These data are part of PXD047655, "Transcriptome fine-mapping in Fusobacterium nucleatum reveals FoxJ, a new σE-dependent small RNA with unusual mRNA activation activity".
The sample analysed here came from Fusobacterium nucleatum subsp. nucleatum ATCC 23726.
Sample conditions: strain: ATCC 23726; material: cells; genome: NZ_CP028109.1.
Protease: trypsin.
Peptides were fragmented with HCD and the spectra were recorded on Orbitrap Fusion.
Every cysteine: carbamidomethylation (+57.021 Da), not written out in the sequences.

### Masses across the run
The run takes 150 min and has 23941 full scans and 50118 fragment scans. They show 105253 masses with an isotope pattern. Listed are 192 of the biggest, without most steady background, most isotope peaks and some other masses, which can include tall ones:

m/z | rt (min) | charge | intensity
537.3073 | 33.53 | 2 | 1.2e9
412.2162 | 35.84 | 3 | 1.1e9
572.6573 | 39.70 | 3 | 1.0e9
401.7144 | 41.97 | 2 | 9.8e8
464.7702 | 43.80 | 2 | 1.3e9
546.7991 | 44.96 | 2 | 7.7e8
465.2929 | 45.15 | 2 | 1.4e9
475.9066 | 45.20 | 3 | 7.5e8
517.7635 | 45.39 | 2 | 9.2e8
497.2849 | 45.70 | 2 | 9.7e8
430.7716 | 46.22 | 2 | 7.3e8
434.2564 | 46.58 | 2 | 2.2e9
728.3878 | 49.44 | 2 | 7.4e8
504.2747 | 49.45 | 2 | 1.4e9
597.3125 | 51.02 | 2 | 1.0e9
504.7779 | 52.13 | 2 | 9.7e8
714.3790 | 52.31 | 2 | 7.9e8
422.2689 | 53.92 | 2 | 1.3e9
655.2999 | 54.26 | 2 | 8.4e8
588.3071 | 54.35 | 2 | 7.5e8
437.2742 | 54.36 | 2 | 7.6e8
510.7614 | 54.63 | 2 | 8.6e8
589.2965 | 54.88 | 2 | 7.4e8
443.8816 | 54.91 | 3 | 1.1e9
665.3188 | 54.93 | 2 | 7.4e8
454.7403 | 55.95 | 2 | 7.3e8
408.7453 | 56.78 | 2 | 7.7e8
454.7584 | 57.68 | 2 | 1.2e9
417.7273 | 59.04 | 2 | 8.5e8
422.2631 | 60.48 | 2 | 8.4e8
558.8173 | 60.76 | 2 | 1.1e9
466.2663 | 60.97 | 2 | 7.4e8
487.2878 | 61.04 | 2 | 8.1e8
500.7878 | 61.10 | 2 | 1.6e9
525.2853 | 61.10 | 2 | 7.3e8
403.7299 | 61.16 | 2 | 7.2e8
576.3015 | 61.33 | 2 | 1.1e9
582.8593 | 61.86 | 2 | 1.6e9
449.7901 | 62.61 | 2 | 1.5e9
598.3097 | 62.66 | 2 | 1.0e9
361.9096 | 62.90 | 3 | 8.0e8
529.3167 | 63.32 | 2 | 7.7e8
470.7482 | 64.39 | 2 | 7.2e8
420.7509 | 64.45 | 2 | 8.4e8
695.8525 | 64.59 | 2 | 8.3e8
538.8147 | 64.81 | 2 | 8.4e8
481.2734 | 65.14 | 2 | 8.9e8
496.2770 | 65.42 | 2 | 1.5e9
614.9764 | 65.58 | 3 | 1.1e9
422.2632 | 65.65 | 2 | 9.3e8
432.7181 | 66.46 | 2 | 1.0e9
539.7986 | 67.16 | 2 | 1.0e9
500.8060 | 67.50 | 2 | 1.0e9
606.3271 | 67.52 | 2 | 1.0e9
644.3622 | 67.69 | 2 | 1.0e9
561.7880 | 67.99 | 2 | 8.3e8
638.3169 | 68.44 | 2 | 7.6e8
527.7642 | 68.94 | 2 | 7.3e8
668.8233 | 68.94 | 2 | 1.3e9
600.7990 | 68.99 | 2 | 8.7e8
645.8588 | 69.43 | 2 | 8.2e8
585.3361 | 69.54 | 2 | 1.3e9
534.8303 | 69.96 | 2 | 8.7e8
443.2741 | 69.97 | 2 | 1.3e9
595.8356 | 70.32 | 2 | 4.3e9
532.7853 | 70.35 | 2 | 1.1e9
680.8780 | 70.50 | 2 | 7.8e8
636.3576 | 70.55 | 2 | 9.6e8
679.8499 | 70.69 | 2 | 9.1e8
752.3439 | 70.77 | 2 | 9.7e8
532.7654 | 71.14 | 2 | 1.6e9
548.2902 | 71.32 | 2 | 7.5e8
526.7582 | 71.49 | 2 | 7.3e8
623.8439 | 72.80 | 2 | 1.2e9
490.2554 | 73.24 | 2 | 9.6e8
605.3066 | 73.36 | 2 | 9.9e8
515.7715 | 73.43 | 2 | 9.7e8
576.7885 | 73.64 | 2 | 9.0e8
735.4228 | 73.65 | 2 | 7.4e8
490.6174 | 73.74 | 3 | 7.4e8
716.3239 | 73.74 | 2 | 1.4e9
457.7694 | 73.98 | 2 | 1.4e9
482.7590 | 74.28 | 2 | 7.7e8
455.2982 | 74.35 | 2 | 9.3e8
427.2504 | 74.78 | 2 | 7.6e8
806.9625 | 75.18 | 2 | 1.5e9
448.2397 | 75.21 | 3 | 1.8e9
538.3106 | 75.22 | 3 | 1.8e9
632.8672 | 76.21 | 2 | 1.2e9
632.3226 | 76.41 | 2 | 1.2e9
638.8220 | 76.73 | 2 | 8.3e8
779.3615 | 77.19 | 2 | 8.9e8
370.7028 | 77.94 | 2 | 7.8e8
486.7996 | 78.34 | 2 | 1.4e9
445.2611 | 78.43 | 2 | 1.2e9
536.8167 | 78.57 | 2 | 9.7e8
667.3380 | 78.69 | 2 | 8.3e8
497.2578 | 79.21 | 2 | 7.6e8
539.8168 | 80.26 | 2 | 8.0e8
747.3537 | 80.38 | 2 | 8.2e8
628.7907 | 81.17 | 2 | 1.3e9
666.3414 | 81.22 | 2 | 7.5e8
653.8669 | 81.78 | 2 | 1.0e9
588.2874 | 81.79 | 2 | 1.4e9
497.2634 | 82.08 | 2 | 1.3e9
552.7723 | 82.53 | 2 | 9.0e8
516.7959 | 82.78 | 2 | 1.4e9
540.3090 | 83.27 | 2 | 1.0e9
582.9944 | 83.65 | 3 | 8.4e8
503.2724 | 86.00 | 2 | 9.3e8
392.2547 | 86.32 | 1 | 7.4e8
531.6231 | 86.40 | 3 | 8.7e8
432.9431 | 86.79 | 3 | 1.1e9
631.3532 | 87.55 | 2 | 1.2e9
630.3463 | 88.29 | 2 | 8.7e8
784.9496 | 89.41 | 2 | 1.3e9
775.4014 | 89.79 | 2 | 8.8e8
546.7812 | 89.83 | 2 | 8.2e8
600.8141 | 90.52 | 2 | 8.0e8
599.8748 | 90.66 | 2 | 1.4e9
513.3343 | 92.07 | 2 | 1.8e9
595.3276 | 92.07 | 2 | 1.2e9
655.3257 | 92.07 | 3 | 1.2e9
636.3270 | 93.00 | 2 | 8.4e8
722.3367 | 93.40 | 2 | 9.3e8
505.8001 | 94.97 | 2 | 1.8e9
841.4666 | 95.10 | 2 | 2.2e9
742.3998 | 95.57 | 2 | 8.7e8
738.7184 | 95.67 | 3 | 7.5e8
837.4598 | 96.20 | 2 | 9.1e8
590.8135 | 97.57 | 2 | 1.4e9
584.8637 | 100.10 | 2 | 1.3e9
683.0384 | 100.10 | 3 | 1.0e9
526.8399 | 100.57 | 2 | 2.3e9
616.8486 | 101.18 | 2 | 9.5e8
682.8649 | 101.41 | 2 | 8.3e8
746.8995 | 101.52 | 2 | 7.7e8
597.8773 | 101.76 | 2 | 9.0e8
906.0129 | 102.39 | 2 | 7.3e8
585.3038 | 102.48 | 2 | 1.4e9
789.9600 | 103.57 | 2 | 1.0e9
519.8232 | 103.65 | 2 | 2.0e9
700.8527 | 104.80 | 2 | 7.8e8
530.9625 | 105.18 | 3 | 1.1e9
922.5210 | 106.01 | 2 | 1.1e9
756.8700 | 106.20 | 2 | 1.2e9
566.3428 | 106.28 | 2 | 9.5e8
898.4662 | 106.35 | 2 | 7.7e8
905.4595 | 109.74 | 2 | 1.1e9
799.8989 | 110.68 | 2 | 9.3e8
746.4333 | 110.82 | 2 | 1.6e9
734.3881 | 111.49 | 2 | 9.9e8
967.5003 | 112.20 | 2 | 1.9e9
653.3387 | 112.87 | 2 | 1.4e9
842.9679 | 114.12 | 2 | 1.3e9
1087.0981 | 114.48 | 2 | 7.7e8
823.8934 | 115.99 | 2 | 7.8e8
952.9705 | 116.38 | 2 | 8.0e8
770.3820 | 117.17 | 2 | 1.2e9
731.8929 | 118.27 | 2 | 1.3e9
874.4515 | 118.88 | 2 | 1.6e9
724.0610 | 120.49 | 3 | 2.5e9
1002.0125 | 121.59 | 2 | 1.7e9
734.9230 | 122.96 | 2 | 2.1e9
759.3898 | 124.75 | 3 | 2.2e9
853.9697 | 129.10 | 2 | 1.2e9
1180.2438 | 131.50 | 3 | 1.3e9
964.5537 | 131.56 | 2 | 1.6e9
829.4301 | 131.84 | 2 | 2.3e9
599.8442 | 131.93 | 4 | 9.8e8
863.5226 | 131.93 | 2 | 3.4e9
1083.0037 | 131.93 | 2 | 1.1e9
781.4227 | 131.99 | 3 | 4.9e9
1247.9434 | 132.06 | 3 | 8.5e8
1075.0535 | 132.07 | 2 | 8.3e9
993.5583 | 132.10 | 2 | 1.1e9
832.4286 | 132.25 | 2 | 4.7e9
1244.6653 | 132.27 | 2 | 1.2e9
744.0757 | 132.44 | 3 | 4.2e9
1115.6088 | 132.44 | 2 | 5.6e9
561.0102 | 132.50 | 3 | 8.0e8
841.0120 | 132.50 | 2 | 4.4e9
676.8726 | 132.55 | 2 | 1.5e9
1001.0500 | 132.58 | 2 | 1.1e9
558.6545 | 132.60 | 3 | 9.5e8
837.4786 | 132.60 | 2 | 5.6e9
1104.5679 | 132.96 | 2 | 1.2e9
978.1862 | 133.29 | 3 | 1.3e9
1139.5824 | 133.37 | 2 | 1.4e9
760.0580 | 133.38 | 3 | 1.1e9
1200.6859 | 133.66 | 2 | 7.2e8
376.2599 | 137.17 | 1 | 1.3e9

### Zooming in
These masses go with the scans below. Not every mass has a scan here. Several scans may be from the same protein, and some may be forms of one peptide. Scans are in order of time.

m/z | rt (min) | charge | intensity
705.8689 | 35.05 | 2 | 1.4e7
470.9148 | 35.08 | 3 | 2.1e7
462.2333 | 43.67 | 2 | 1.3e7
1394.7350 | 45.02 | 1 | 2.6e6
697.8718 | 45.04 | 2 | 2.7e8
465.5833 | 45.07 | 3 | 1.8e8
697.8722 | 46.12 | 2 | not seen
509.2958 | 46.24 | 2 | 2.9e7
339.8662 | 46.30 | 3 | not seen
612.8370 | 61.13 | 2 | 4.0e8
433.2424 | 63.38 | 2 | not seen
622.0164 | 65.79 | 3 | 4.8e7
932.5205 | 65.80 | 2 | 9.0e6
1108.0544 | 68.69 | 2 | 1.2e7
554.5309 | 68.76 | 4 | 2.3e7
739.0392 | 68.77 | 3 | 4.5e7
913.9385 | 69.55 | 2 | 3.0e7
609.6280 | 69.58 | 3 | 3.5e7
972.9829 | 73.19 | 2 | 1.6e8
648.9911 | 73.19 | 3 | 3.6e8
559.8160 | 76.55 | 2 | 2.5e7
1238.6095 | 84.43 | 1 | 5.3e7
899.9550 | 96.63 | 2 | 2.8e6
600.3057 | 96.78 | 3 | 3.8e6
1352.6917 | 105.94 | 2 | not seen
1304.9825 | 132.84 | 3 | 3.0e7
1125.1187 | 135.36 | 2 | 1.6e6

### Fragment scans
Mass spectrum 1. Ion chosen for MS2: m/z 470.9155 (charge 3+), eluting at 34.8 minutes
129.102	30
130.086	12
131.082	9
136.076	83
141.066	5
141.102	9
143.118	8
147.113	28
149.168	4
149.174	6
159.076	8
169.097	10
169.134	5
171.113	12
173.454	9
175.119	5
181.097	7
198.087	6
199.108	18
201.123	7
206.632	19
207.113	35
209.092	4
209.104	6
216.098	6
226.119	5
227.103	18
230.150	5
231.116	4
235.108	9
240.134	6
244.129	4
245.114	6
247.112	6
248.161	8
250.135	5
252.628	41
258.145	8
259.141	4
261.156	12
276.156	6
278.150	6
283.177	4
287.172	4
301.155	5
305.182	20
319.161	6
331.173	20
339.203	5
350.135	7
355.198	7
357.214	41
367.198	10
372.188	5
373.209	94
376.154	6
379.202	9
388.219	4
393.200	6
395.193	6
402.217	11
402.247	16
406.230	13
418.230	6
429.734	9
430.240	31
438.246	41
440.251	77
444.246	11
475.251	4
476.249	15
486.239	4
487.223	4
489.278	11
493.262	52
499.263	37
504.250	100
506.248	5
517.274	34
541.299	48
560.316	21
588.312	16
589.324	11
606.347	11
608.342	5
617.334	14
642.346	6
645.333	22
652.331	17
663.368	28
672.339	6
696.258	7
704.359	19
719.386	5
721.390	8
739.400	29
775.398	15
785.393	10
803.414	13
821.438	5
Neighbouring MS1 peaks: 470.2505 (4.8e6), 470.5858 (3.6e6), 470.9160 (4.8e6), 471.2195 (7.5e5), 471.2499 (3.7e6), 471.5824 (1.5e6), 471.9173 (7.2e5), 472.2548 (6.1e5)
Leading candidate: KEVM[+15.9949]PAPTPAPEK
Estimated probability: 99%
Lower-ranked matches: -
Source protein: Major outer membrane protein (HMPREF0397_1003, D5RCR8)
Explained peaks:
129.102: y1-18
130.086: y1-17
147.113: y1
230.150: a2
240.134: b2-18
252.628: b4^2
258.145: b2
276.156: y2
301.155: b5^2
339.203: b3-18
355.198: y3-18
357.214: b3
367.198: int(PAPT)
373.209: y3
376.154: int(EVM[+15.9949])
395.193: int(PAPE)
440.251: b4-64
444.246: y4
486.239: b4-18
487.223: b4-17
504.250: b4
541.299: y5
608.342: b6-64
642.346: y6
672.339: b6
721.390: y7-18
739.400: y7
Likely co-fragmented peptide: RSSVSAGTGISTGTK (3+), giving y2 248.161, y3 305.182, b3 331.173, y4 406.230, b4 430.240, y5 493.262, b5 517.274, b6 588.312, y6 606.347, b7 645.333, y7 663.368, y9 821.438

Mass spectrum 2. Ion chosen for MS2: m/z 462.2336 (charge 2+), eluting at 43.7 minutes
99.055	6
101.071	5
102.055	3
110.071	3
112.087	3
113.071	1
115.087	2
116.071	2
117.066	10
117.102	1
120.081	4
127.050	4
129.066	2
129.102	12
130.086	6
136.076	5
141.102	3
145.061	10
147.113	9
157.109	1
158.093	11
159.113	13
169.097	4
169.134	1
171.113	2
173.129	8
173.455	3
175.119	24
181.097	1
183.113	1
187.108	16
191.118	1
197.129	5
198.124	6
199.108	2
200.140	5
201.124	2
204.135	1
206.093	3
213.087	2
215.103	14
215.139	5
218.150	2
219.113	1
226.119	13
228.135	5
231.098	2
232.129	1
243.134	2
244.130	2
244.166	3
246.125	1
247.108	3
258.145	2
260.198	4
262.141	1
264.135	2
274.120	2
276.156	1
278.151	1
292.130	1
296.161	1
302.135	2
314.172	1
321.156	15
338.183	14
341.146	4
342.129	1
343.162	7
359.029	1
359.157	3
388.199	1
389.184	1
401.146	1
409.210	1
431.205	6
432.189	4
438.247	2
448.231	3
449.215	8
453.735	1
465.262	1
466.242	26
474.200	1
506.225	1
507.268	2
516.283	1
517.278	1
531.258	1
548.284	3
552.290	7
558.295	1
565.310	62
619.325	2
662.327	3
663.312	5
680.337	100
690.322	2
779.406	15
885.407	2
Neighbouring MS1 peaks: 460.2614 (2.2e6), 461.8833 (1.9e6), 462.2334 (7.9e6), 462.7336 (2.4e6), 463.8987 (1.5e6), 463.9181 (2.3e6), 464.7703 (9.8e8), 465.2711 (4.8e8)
Leading candidate: GSVDVQYR
Estimated probability: 99%
Lower-ranked matches: -
Source protein: Major outer membrane protein (HMPREF0397_1003, D5RCR8)
Explained peaks:
101.071: imm Q
112.087: imm R-17
117.066: a2
127.050: b2-18
136.076: imm Y
145.061: b2
157.109: y1-18
158.093: y1-17
159.113: int(SV-28)
169.097: int(SV-18)
175.119: y1
187.108: int(SV)
200.140: int(VQ-28)
215.103: int(VD)
226.119: b3-18
228.135: int(VQ)
244.130: b3
264.135: int(QY-28)
292.130: int(QY)
302.135: int(SVD)
314.172: int(VDV)
321.156: y2-17
338.183: y2
341.146: b4-18
343.162: int(DVQ)
359.157: b4
448.231: y3-18
449.215: y3-17
466.242: y3
506.225: int(DVQY)
548.284: y4-17
565.310: y4
662.327: y5-18
663.312: y5-17
680.337: y5
779.406: y6

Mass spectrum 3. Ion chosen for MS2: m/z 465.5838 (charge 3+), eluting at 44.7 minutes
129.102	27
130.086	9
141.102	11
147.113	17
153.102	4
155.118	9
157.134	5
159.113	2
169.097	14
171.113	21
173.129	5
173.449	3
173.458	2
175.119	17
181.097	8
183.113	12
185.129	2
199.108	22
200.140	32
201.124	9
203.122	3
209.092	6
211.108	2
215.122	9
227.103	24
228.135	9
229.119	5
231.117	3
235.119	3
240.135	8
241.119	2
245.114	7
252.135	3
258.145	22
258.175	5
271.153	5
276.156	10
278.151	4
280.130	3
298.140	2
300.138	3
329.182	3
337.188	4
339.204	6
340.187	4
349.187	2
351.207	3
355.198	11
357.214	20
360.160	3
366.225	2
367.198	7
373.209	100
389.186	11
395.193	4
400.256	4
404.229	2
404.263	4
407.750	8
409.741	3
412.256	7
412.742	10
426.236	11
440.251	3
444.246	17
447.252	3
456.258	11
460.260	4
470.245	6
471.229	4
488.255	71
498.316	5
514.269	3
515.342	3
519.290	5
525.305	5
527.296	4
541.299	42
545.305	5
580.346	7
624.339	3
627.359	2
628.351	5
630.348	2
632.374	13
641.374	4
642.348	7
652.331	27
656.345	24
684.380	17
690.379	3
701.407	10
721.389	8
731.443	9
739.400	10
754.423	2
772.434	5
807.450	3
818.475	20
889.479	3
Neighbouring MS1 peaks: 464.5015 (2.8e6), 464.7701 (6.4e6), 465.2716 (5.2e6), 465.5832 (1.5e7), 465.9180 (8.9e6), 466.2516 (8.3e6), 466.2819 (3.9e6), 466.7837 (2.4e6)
Relative to scan 1, this peptide measures about 16.00 Da lighter. Recurring here: scan 1's b3, y1, y2, y3, y4, y5, y6 and y7. Moved by the same mass: that scan's b4 to 488.255, b6 to 656.345.
Leading candidate: KEVMPAPTPAPEK
Estimated probability: 99%
Lower-ranked matches: -
Source protein: Major outer membrane protein (HMPREF0397_1003, D5RCR8)
Explained peaks:
129.102: y1-18
130.086: y1-17
141.102: int(PA-28)
147.113: y1
169.097: int(PA)
171.113: int(PT-28)
181.097: int(PT-18)
199.108: int(PT)
201.124: int(EV-28)
203.122: int(VM-28)
209.092: int(PE-18)
211.108: int(EV-18)
227.103: int(PE)
229.119: int(EV)
231.117: int(VM)
240.135: b2-18
241.119: b2-17
258.145: b2
271.153: y5^2
276.156: y2
280.130: int(APE-18)
298.140: int(APE)
300.138: int(MPA)
339.204: b3-18
340.187: b3-17
355.198: y3-18
357.214: b3
360.160: int(EVM)
367.198: int(PAPT)
373.209: y3
395.193: int(PAPE)
426.236: y4-18
444.246: y4
460.260: a4
470.245: b4-18
471.229: b4-17
488.255: b4
541.299: y5
624.339: y6-18
628.351: a6
642.348: y6
656.345: b6
721.389: y7-18
739.400: y7
889.479: y9-18

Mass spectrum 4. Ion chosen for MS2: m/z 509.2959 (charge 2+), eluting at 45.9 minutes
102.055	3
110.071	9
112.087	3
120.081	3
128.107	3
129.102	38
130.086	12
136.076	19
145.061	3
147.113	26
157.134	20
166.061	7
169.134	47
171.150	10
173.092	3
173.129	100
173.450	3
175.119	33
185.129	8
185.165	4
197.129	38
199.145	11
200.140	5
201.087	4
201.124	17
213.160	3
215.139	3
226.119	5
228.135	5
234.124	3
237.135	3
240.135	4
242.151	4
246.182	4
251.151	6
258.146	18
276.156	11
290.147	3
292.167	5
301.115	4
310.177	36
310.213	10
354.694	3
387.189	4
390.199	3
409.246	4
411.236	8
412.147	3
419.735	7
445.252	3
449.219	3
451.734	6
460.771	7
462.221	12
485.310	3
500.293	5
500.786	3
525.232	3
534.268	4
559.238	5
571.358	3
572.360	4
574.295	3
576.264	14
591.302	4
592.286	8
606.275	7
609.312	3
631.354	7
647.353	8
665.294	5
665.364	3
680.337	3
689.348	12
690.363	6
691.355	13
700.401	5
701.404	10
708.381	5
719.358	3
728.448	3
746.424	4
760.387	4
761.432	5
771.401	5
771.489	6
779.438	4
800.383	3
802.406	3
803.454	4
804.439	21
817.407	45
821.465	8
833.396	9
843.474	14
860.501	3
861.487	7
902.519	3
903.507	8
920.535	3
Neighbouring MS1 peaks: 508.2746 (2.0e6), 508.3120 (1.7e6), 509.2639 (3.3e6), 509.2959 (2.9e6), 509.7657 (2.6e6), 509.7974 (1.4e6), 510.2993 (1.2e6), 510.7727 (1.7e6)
Leading candidate: PVIVYRDR
Estimated probability: 99%
Lower-ranked matches: -
Source protein: Major outer membrane protein (HMPREF0397_1003, D5RCR8)
Explained peaks:
112.087: imm R-17
136.076: imm Y
169.134: a2
175.119: y1
197.129: b2
290.147: y2
310.213: b3
354.694: y5^2
411.236: y6^2
460.771: y7^2
500.293: prec-18^2
500.786: prec-17^2
534.268: int(VYRD)
591.302: y4-18
592.286: y4-17
609.312: y4
691.355: y5-17
708.381: y5
728.448: b6
803.454: y6-18
804.439: y6-17
821.465: y6
843.474: b7
902.519: y7-18
903.507: y7-17
920.535: y7

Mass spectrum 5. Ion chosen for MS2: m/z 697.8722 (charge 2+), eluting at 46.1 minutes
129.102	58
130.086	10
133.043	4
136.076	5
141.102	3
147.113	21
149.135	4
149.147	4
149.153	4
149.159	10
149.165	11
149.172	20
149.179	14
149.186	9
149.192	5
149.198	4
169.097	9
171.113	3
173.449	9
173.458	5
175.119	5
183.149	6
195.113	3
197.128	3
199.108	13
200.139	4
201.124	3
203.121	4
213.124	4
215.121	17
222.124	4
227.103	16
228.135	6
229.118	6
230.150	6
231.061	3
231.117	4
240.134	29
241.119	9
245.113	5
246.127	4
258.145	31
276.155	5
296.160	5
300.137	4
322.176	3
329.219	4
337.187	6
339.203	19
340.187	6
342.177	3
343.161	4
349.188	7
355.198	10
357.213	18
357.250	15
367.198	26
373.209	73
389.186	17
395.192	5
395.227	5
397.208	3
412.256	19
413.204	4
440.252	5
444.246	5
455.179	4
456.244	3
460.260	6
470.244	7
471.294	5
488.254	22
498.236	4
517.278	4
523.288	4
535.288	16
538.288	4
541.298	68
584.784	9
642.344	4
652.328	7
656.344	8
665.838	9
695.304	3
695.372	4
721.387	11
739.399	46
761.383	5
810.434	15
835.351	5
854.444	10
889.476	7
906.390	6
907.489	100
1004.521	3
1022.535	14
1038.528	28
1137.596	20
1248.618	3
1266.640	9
The same neutral mass as scan 3, at another charge. Recurring here: that scan's b6, y1, y2, y3, y4, y5, y6 and y7.
Leading candidate: KEVMPAPTPAPEK
Estimated probability: 99%
Lower-ranked matches: -
Source protein: Major outer membrane protein (HMPREF0397_1003, D5RCR8)
Explained peaks:
129.102: y1-18
130.086: y1-17
141.102: int(PA-28)
147.113: y1
169.097: int(PA)
171.113: int(PT-28)
199.108: int(PT)
201.124: int(EV-28)
203.121: int(VM-28)
227.103: int(PE)
229.118: int(EV)
230.150: a2
231.117: int(VM)
240.134: b2-18
241.119: b2-17
258.145: b2
276.155: y2
296.160: int(PTP)
300.137: int(MPA)
329.219: a3
339.203: b3-18
340.187: b3-17
355.198: y3-18
357.213: b3
367.198: int(PAPT)
373.209: y3
395.192: int(PAPE)
397.208: y8-17^2
444.246: y4
460.260: a4
470.244: b4-18
488.254: b4
523.288: y5-18
535.288: int(PAPTPA)
541.298: y5
642.344: y6
656.344: b6
721.387: y7-18
739.399: y7
810.434: y8
854.444: b8
889.476: y9-18
907.489: y9
1004.521: b10-18
1022.535: b10
1038.528: y10
1137.596: y11
1266.640: y12

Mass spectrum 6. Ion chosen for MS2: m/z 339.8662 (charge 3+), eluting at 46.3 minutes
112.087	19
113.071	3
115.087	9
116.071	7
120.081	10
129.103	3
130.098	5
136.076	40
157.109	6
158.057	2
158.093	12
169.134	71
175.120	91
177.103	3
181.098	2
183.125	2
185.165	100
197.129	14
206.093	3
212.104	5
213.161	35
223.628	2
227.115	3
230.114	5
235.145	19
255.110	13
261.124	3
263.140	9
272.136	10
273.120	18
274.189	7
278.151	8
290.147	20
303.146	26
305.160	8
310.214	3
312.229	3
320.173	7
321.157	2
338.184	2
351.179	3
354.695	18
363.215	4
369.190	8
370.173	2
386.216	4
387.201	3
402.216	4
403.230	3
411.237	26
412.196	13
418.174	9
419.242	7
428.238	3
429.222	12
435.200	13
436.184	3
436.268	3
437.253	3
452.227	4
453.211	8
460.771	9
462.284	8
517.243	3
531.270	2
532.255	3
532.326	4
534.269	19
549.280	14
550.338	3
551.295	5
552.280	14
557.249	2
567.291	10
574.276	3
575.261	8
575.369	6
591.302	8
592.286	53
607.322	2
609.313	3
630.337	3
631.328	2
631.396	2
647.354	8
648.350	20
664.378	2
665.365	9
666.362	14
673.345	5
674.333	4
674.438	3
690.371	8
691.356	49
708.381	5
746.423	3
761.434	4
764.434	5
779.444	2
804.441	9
The same neutral mass as scan 4, at another charge and at about the same time. The peaks in common include that scan's b3, y1, y2, y4, y5, y5^2, y6^2 and y7^2.
Leading candidate: PVIVYRDR
Estimated probability: 99%
Lower-ranked matches: -
Source protein: Major outer membrane protein (HMPREF0397_1003, D5RCR8)
Explained peaks:
112.087: imm R-17
136.076: imm Y
157.109: y1-18
158.093: y1-17
169.134: a2
175.120: y1
185.165: int(VI-28)
197.129: b2
213.161: int(VI)
223.628: y3^2
235.145: int(VY-28)
263.140: int(VY)
272.136: y2-18
273.120: y2-17
290.147: y2
305.160: y4^2
310.214: b3
312.229: int(VIV)
320.173: int(YR)
354.695: y5^2
411.237: y6^2
419.242: int(VYR)
428.238: y3-18
429.222: y3-17
435.200: int(YRD)
460.771: y7^2
532.326: int(IVYR)
534.269: int(VYRD)
591.302: y4-18
592.286: y4-17
609.313: y4
690.371: y5-18
691.356: y5-17
708.381: y5
804.441: y6-17

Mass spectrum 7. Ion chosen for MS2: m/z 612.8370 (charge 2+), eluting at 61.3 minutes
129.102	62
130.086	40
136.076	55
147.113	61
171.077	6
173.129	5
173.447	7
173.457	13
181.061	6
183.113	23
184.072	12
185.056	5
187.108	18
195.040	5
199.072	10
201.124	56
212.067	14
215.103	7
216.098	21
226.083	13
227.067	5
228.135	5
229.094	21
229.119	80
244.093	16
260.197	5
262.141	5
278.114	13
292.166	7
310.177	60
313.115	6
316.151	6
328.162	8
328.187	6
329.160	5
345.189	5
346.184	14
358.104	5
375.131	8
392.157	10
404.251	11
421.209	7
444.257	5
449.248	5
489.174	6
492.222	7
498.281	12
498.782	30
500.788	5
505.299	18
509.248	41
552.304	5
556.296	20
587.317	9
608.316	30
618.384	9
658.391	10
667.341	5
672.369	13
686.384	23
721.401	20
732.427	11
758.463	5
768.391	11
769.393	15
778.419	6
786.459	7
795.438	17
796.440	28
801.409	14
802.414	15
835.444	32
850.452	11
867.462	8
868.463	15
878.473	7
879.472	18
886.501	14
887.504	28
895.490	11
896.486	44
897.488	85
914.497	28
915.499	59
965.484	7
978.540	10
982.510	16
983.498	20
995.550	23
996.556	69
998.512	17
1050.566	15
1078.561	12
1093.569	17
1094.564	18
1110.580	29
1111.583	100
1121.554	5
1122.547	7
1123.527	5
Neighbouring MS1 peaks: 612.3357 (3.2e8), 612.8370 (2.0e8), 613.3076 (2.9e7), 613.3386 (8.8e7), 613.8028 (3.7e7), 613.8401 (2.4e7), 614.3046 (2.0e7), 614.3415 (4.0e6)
Leading candidate: IDVTSRLEYK via the M+1 peak
Estimated probability: 90%
Lower-ranked matches: -
Source protein: Major outer membrane protein (HMPREF0397_1003, D5RCR8)
Explained peaks:
129.102: y1-18
130.086: y1-17
136.076: imm Y
147.113: y1
201.124: a2
229.119: b2
292.166: y2-18
310.177: y2
316.151: int(DVT)
328.187: b3
345.189: int(TSR)
421.209: y3-18
444.257: int(VTSR)
498.281: y8^2
498.782: y8^2+i
552.304: y4
672.369: b6
795.438: y6
796.440: y6+i
878.473: y7-18
879.472: y7-18+i
886.501: a8
887.504: a8+i
896.486: y7
897.488: y7+i
914.497: b8
915.499: b8+i
995.550: y8
996.556: y8+i
1110.580: y9
1111.583: y9+i
Likely co-fragmented peptide: NNYNLVYGGGR (2+), giving b2 229.094, y4 346.184, b3 392.157, y5 509.248, y6 608.316, y7 721.401, y8 835.444, y9 998.512

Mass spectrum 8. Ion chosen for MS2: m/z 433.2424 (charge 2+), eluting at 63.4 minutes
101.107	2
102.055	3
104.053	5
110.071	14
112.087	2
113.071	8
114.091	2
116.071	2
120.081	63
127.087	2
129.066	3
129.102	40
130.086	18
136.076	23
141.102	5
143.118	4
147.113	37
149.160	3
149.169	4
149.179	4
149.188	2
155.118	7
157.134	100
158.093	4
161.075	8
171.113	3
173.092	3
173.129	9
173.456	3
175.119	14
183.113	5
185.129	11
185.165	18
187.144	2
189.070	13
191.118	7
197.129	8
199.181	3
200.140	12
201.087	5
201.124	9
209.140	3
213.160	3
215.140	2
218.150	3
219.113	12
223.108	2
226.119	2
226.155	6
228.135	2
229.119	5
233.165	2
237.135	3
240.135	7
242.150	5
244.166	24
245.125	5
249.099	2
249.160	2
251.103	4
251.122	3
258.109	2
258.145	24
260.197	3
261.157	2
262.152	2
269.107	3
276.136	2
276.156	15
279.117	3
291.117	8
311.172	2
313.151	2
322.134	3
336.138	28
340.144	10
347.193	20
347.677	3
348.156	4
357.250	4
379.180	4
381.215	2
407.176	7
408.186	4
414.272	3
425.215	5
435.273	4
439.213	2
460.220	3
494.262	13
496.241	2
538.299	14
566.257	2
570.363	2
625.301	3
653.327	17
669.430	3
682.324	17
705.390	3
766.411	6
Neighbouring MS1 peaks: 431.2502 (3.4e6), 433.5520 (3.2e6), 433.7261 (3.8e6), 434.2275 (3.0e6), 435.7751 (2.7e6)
Leading candidate: VLDLYSR
Estimated probability: 90%
Lower-ranked matches: -
Source protein: Response regulator receiver domain protein (HMPREF0397_1619, D5REI4)
Explained peaks:
112.087: imm R-17
136.076: imm Y
158.093: y1-17
175.119: y1
185.165: a2
213.160: b2
245.125: y2-17
262.152: y2
408.186: y3-17
425.215: y3
538.299: y4
653.327: y5
766.411: y6

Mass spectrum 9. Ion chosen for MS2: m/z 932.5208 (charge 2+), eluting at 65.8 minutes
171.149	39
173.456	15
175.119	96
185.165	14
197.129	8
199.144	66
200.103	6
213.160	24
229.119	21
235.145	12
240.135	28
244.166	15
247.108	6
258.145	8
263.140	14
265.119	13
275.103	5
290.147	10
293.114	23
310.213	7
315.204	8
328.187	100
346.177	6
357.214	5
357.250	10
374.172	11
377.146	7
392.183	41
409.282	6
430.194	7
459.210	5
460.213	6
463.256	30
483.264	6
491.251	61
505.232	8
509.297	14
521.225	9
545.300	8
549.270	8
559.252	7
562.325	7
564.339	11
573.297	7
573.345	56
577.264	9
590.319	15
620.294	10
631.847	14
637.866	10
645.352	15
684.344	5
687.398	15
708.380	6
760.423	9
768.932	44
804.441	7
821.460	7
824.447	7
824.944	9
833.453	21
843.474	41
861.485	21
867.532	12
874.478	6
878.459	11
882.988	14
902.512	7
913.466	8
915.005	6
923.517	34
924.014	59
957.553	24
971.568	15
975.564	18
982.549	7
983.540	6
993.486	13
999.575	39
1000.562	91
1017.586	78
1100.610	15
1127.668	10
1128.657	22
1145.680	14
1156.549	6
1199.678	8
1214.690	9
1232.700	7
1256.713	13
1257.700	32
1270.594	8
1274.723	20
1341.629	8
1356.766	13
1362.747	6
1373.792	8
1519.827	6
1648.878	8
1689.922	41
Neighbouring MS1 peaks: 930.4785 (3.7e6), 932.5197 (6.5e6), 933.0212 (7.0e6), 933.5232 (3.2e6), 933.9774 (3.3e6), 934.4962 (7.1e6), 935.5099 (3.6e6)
Relative to scan 4, the neutral mass is about 846.45 Da heavier. Recurring here: that scan's y1, y2, y5 and y6. Moved by the same mass: that scan's b7 to 1689.922 (b14 here).
Leading candidate: VVEYVEKPVIVYRDR
Estimated probability: 99%
Lower-ranked matches: -
Source protein: Major outer membrane protein (HMPREF0397_1003, D5RCR8)
Explained peaks:
171.149: a2
175.119: y1
185.165: int(VI-28)
197.129: int(PV)
199.144: b2
213.160: int(VI)
229.119: int(VE)
235.145: int(YV-28)
240.135: int(EK-18)
258.145: int(EK)
263.140: int(YV)
265.119: int(EY-28)
275.103: int(EY-18)
290.147: y2
293.114: int(EY)
310.213: int(PVI)
328.187: b3
357.214: int(VEK)
374.172: int(VEY-18)
392.183: int(VEY)
409.282: int(PVIV)
463.256: a4
491.251: b4
509.297: y8^2
521.225: int(EYVE)
562.325: a5
564.339: y9-18^2
573.345: y9^2
590.319: b5
637.866: y10^2
687.398: y11^2
708.380: y5
760.423: y12-17^2
768.932: y12^2
804.441: y6-17
821.460: y6
824.447: y13-18^2
824.944: y13-17^2
833.453: y13^2
874.478: y14-17^2
882.988: y14^2
923.517: prec-18^2
924.014: prec-17^2
999.575: y8-18
1000.562: y8-17
1017.586: y8
1127.668: y9-18
1128.657: y9-17
1145.680: y9
1256.713: y10-18
1257.700: y10-17
1274.723: y10
1356.766: y11-17
1373.792: y11
1519.827: y12-17
1648.878: y13-17
1689.922: b14

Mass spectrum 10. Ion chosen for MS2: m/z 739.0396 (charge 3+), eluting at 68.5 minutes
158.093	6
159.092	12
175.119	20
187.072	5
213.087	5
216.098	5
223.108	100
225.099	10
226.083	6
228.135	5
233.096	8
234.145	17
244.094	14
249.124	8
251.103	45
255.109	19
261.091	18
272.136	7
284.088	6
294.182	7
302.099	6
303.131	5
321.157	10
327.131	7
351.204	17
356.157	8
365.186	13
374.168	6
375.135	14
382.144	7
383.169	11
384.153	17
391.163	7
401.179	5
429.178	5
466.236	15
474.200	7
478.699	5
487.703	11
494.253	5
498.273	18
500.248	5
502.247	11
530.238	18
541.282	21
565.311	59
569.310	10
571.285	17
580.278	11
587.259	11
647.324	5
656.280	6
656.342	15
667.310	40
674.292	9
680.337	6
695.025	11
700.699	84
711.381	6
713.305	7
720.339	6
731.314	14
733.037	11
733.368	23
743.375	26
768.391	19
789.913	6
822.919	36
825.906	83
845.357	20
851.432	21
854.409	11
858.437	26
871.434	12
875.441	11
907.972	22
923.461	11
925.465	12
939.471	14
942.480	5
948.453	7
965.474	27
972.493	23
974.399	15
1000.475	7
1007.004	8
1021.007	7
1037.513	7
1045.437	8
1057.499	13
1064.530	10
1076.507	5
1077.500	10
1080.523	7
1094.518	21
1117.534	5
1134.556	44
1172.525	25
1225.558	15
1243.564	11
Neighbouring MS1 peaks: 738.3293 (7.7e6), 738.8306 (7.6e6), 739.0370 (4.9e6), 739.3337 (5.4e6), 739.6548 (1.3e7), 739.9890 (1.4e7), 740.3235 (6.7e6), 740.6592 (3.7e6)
Compared with scan 2, the neutral mass is about 1291.64 Da heavier. The peaks in common include scan 2's y1, y4 and y5.
Leading candidate: DREVAPAWRPNGSVDVQYR
Estimated probability: 99%
Lower-ranked matches: -
Source protein: Major outer membrane protein (HMPREF0397_1003, D5RCR8)
Explained peaks:
158.093: y1-17
159.092: imm W
175.119: y1
255.109: b2-17
272.136: b2
321.157: y2-17
356.157: int(PNGS)
383.169: b3-18
384.153: b3-17
401.179: b3
500.248: b4
541.282: b9^2
565.311: y4
571.285: b5
680.337: y5
700.699: y18^3
733.037: prec-18^3
733.368: prec-17^3
768.391: b14^2
822.919: y14^2
825.906: b15^2
858.437: y15^2
875.441: b16^2
907.972: y16^2
923.461: y8
925.465: b8
939.471: b17^2
972.493: y17^2
1021.007: b18^2
1037.513: y9
1064.530: b9-17
1117.534: y10-17
1134.556: y10

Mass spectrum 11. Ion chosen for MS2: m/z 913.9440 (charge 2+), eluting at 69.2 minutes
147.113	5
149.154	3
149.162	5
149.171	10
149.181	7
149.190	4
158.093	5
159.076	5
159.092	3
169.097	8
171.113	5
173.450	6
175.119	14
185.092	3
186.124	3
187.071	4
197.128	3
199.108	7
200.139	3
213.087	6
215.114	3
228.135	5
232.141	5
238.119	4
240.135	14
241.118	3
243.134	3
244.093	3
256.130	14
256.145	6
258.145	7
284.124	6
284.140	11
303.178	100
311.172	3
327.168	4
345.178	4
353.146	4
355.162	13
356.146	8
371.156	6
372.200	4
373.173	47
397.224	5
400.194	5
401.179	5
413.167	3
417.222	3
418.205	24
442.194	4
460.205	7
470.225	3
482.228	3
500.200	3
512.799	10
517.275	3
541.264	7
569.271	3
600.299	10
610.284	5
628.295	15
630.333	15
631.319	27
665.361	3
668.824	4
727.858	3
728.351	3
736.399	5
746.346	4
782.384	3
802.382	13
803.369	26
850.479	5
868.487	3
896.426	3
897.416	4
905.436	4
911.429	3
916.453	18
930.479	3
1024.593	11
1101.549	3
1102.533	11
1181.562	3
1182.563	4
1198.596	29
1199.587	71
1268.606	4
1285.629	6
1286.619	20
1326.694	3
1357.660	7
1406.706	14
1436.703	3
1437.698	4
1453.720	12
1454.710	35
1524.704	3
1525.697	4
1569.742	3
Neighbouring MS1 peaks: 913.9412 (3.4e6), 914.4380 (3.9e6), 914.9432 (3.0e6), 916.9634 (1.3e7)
Leading candidate: KEDPASPWLGDNVN[+0.9840]AGR
Estimated probability: 90%
Lower-ranked matches: -
Source protein: Major outer membrane protein (HMPREF0397_1003, D5RCR8)
Explained peaks:
158.093: y1-17
159.076: int(AS)
159.092: imm W
169.097: int(PA)
171.113: int(LG)
175.119: y1
185.092: int(SP)
187.071: int(N[+0.9840]A)
213.087: int(DP)
215.114: y2-17
232.141: y2
238.119: int(PAS-18)
240.135: b2-18
241.118: b2-17
244.093: int(N[+0.9840]AG)
256.130: int(PAS)
256.145: int(PW-28)
258.145: b2
284.124: int(DPA)
284.140: int(PW)
303.178: y3
345.178: a3
355.162: b3-18
356.146: b3-17
371.156: int(DPAS)
373.173: b3
397.224: int(PWL)
400.194: y4-18
401.179: y4-17
413.167: int(EDPA)
418.205: y4
470.225: b4
517.275: y5
541.264: b5
569.271: int(PWLGD)
600.299: y11^2
610.284: b6-18
628.295: b6
631.319: y6
727.858: y14^2
746.346: y7
803.369: y8
905.436: prec-17^2
911.429: b8
916.453: y9
1102.533: y10
1182.563: y11-17
1199.587: y11
1268.606: y12-18
1286.619: y12
1357.660: y13
1436.703: y14-18
1437.698: y14-18+i
1454.710: y14
1524.704: b14
1525.697: b14+i
1569.742: y15

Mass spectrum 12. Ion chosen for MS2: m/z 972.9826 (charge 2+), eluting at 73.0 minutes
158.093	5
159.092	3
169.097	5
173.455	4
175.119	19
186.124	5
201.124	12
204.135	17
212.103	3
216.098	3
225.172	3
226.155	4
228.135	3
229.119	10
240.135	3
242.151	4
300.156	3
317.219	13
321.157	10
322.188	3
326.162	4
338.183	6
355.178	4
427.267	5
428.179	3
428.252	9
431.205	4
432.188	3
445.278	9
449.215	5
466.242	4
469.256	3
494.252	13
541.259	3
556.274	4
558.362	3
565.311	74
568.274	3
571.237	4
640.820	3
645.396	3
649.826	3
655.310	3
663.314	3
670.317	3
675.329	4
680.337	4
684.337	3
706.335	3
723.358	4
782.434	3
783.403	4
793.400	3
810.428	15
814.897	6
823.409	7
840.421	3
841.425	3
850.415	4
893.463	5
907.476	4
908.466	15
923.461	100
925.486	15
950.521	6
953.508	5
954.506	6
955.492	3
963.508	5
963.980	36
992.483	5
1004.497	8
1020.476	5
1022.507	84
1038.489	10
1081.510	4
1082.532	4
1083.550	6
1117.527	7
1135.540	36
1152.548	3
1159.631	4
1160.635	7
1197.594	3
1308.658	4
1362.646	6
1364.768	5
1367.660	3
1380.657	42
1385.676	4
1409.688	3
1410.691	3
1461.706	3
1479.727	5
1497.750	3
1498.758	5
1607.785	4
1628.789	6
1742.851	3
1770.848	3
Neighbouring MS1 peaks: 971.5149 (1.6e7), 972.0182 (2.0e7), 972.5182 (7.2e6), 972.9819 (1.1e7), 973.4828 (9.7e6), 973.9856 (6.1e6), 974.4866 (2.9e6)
Compared with scan 10, this peptide measures about 270.15 Da lighter. The peaks in common include scan 10's y1, y4, y5 and y8.
Leading candidate: EVAPAWRPN[+0.9840]GSVDVQYR
Estimated probability: 99%
Lower-ranked matches: -
Source protein: Major outer membrane protein (HMPREF0397_1003, D5RCR8)
Explained peaks:
158.093: y1-17
159.092: imm W
169.097: int(AP)
175.119: y1
201.124: a2
228.135: int(VQ)
229.119: b2
240.135: int(APA)
300.156: b3
321.157: y2-17
338.183: y2
355.178: int(PAW)
449.215: y3-17
466.242: y3
565.311: y4
568.274: y10^2
571.237: int(PN[+0.9840]GSVD)
663.314: y5-17
680.337: y5
723.358: int(PAWRPN[+0.9840])
782.434: a7
793.400: b7-17
810.428: b7
814.897: y14-17^2
823.409: y14^2
850.415: y15-17^2
907.476: b8
908.466: y16^2
923.461: y8
963.980: prec-18^2
1004.497: b9-18
1020.476: y9-18
1022.507: b9
1038.489: y9
1117.527: y10-18
1135.540: y10
1362.646: b13-18
1380.657: b13
1461.706: b14-18
1479.727: b14
1607.785: b15
1628.789: y14-17
1742.851: a16
1770.848: b16

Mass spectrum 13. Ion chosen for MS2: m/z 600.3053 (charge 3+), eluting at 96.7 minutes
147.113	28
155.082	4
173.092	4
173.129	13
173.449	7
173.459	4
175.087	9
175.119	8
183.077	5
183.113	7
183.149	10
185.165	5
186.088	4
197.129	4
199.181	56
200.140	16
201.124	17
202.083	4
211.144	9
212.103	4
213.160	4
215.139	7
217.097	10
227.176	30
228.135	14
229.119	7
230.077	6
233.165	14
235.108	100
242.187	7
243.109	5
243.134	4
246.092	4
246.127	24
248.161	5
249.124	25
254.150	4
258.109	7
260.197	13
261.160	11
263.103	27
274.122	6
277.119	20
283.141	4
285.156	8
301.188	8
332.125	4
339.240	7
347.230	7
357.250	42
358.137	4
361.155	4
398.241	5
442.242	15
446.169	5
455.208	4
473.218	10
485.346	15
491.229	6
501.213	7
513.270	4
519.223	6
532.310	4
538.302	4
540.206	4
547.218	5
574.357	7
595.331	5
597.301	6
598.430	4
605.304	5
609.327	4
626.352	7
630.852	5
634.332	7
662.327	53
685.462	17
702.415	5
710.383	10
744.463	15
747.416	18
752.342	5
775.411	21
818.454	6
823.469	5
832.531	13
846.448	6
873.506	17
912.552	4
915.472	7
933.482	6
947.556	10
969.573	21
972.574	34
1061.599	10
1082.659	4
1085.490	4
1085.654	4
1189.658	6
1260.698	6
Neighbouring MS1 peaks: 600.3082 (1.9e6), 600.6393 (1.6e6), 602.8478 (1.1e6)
Leading candidate: DFFEAGANDFSIKPIK
Estimated probability: 99%
Lower-ranked matches: -
Source protein: Response regulator receiver domain protein (HMPREF0397_1619, D5REI4)
Explained peaks:
147.113: y1
235.108: a2
242.187: y2-18
243.109: int(GAN)
258.109: int(EAG)
260.197: y2
263.103: b2
339.240: y3-18
357.250: y3
358.137: int(GAND)
485.346: y4
595.331: y11^2
598.430: y5
630.852: y12^2
685.462: y6
832.531: y7
947.556: y8
1061.599: y9
1189.658: y11
1260.698: y12

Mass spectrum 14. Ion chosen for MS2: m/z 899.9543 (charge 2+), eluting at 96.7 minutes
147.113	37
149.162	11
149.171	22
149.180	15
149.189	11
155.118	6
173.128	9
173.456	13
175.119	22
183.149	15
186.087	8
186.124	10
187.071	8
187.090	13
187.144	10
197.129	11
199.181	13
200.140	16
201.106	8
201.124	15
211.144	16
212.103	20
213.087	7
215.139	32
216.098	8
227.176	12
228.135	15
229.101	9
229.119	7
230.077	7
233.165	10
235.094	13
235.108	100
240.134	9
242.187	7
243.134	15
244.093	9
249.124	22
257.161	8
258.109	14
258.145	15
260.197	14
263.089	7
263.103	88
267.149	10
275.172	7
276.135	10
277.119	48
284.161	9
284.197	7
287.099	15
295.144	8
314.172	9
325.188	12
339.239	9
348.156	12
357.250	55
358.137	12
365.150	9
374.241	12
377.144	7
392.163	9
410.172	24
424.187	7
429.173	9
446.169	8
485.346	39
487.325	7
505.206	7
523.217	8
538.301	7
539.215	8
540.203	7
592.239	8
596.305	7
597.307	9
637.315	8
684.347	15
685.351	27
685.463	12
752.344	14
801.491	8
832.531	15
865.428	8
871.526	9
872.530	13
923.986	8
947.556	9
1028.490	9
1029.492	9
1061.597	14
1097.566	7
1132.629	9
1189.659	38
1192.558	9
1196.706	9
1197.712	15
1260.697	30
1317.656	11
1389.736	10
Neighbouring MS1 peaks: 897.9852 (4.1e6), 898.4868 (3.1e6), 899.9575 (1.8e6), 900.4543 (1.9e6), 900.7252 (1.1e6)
Same neutral mass as scan 13, in a different charge state and at about the same time. The peaks in common include that scan's y3, y4, y6, y7, y8, y9, y11 and y12.
Leading candidate: DFFEAGANDFSIKPIK
Estimated probability: 99%
Lower-ranked matches: -
Source protein: Response regulator receiver domain protein (HMPREF0397_1619, D5REI4)
Explained peaks:
147.113: y1
235.108: a2
242.187: y2-18
258.109: int(EAG)
260.197: y2
263.103: b2
339.239: y3-18
348.156: int(FEA)
357.250: y3
358.137: int(GAND)
377.144: int(NDF)
392.163: b3-18
410.172: b3
424.187: int(FFE)
485.346: y4
539.215: b4
592.239: b5-18
685.463: y6
832.531: y7
947.556: y8
1061.597: y9
1132.629: y10
1189.659: y11
1260.697: y12
1389.736: y13
Likely co-fragmented peptide: MMNPMYYIDSNTSTK (2+), giving b2 263.089, y6 637.315, y7 752.344, y8 865.428, y9 1028.490

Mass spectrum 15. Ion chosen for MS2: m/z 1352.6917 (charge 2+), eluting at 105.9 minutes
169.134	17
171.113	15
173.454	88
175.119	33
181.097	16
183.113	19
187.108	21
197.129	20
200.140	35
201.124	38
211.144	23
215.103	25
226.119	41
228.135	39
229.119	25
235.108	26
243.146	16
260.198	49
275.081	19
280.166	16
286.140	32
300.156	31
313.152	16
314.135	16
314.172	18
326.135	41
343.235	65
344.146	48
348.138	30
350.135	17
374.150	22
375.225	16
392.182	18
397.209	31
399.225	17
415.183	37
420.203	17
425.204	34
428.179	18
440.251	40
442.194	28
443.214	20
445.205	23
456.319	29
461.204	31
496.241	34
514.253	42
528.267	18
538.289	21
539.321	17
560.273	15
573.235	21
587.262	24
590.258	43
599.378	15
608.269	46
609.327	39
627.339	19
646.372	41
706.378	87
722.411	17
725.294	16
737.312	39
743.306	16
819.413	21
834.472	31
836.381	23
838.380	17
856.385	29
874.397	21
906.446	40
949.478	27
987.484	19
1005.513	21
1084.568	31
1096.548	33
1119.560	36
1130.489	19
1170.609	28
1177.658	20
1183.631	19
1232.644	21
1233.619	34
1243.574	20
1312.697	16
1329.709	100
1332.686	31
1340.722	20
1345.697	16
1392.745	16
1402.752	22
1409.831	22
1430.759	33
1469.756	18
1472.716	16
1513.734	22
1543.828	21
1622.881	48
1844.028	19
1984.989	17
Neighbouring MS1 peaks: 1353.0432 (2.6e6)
Leading candidate: RDYELYLEPTLQVSYKPTDFVK
Estimated probability: 90%
Lower-ranked matches: -
Source protein: a variant or close relative of Major outer membrane protein (HMPREF0397_1003, D5RCR8)
Explained peaks:
609.327: y5
706.378: y6
834.472: y7
1084.568: y9
1183.631: y10
1622.881: y14
Likely co-fragmented peptide: NIVEETNRTIGLETGELDIAYDIK (2+), giving b2 228.135, y2 260.198, y3 375.225, y4 538.289, y6 722.411, b10 1170.609, b12 1340.722, b13 1469.756, b18 1984.989

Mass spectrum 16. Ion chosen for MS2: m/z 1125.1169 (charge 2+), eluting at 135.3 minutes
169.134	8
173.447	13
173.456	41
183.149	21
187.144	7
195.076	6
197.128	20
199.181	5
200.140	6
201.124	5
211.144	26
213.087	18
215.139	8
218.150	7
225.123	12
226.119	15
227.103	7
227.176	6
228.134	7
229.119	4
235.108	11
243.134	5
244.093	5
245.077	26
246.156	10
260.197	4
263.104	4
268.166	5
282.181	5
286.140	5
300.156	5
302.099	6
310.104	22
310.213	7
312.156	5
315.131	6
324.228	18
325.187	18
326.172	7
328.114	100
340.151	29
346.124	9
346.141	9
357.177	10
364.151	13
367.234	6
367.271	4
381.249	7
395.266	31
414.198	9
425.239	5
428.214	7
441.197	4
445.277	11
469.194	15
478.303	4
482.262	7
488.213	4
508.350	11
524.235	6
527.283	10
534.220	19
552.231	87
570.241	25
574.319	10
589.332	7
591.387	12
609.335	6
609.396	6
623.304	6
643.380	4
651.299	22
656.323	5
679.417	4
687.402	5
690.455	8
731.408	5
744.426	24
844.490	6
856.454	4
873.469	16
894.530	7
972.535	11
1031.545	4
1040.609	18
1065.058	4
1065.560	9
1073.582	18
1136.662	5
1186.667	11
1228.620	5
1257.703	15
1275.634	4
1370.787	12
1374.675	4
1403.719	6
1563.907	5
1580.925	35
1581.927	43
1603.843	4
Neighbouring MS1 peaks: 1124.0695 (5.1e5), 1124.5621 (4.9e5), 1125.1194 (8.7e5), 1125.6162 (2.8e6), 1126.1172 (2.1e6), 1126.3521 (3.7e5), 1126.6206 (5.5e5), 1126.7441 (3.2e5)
Leading candidate: [-17.0265]-QIDETVPIIALTVEGLENIAK
Estimated probability: 99%
Lower-ranked matches: -
Source protein: Response regulator receiver domain protein (HMPREF0397_1619, D5REI4)
Explained peaks:
197.128: a2
200.140: y2-18
201.124: y2-17
218.150: y2
225.123: b2
286.140: int(VEG)
300.156: int(EGL)
310.213: int(VPI)
312.156: a3
324.228: int(PII)
328.114: int(DET-18)
340.151: b3
346.124: int(DET)
357.177: int(LEN)
395.266: int(PIIA)
414.198: int(GLEN)
428.214: int(ENIA)
441.197: a4
445.277: y4
469.194: b4
508.350: int(PIIAL)
552.231: b5-18
570.241: b5
574.319: y5
609.396: int(PIIALT)
651.299: b6-18
687.402: y6
744.426: y7
873.469: y8
972.535: y9
1073.582: y10
1186.667: y11
1257.703: y12
1370.787: y13
1563.907: y15-17
1580.925: y15
1581.927: y15+i

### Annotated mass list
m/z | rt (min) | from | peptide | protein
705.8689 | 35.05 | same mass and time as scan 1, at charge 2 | KEVM[+15.9949]PAPTPAPEK | Major outer membrane protein (D5RCR8)
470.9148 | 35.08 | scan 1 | KEVM[+15.9949]PAPTPAPEK | Major outer membrane protein (D5RCR8)
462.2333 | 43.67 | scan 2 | GSVDVQYR | Major outer membrane protein (D5RCR8)
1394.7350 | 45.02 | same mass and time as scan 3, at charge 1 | KEVMPAPTPAPEK | Major outer membrane protein (D5RCR8)
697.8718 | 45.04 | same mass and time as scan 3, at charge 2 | KEVMPAPTPAPEK | Major outer membrane protein (D5RCR8)
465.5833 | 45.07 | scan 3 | KEVMPAPTPAPEK | Major outer membrane protein (D5RCR8)
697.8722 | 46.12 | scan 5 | KEVMPAPTPAPEK | Major outer membrane protein (D5RCR8)
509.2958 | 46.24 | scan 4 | PVIVYRDR | Major outer membrane protein (D5RCR8)
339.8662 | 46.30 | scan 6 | PVIVYRDR | Major outer membrane protein (D5RCR8)
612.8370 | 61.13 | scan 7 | IDVTSRLEYK via the M+1 peak | Major outer membrane protein (D5RCR8)
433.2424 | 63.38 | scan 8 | VLDLYSR | Response regulator receiver domain protein (D5REI4)
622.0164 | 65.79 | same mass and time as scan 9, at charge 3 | VVEYVEKPVIVYRDR | Major outer membrane protein (D5RCR8)
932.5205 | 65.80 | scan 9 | VVEYVEKPVIVYRDR | Major outer membrane protein (D5RCR8)
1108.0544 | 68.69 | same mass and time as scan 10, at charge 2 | DREVAPAWRPNGSVDVQYR | Major outer membrane protein (D5RCR8)
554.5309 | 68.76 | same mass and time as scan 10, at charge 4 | DREVAPAWRPNGSVDVQYR | Major outer membrane protein (D5RCR8)
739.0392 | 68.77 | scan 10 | DREVAPAWRPNGSVDVQYR | Major outer membrane protein (D5RCR8)
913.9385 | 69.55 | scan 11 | KEDPASPWLGDNVN[+0.9840]AGR | Major outer membrane protein (D5RCR8)
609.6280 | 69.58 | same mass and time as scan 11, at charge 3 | KEDPASPWLGDNVN[+0.9840]AGR | Major outer membrane protein (D5RCR8)
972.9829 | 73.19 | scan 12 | EVAPAWRPN[+0.9840]GSVDVQYR | Major outer membrane protein (D5RCR8)
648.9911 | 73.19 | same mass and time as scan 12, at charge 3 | EVAPAWRPN[+0.9840]GSVDVQYR | Major outer membrane protein (D5RCR8)
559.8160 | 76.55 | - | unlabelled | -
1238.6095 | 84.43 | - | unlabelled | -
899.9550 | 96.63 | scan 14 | DFFEAGANDFSIKPIK | Response regulator receiver domain protein (D5REI4)
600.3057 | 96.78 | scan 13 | DFFEAGANDFSIKPIK | Response regulator receiver domain protein (D5REI4)
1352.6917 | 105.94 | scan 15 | RDYELYLEPTLQVSYKPTDFVK | a variant or close relative of Major outer membrane protein (D5RCR8)
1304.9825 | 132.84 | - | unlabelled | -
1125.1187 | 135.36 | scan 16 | [-17.0265]-QIDETVPIIALTVEGLENIAK | Response regulator receiver domain protein (D5REI4)

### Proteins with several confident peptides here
- Scans 1, 2, 3, 4, 5, 6, 7, 9, 10, 11, 12 and 15: 9 peptides of Major outer membrane protein (HMPREF0397_1003, D5RCR8) or of its close relatives.
- Scans 8, 13, 14 and 16: 3 peptides of Response regulator receiver domain protein (HMPREF0397_1619, D5REI4). These scans cover residues 70-113 of its 204 residues.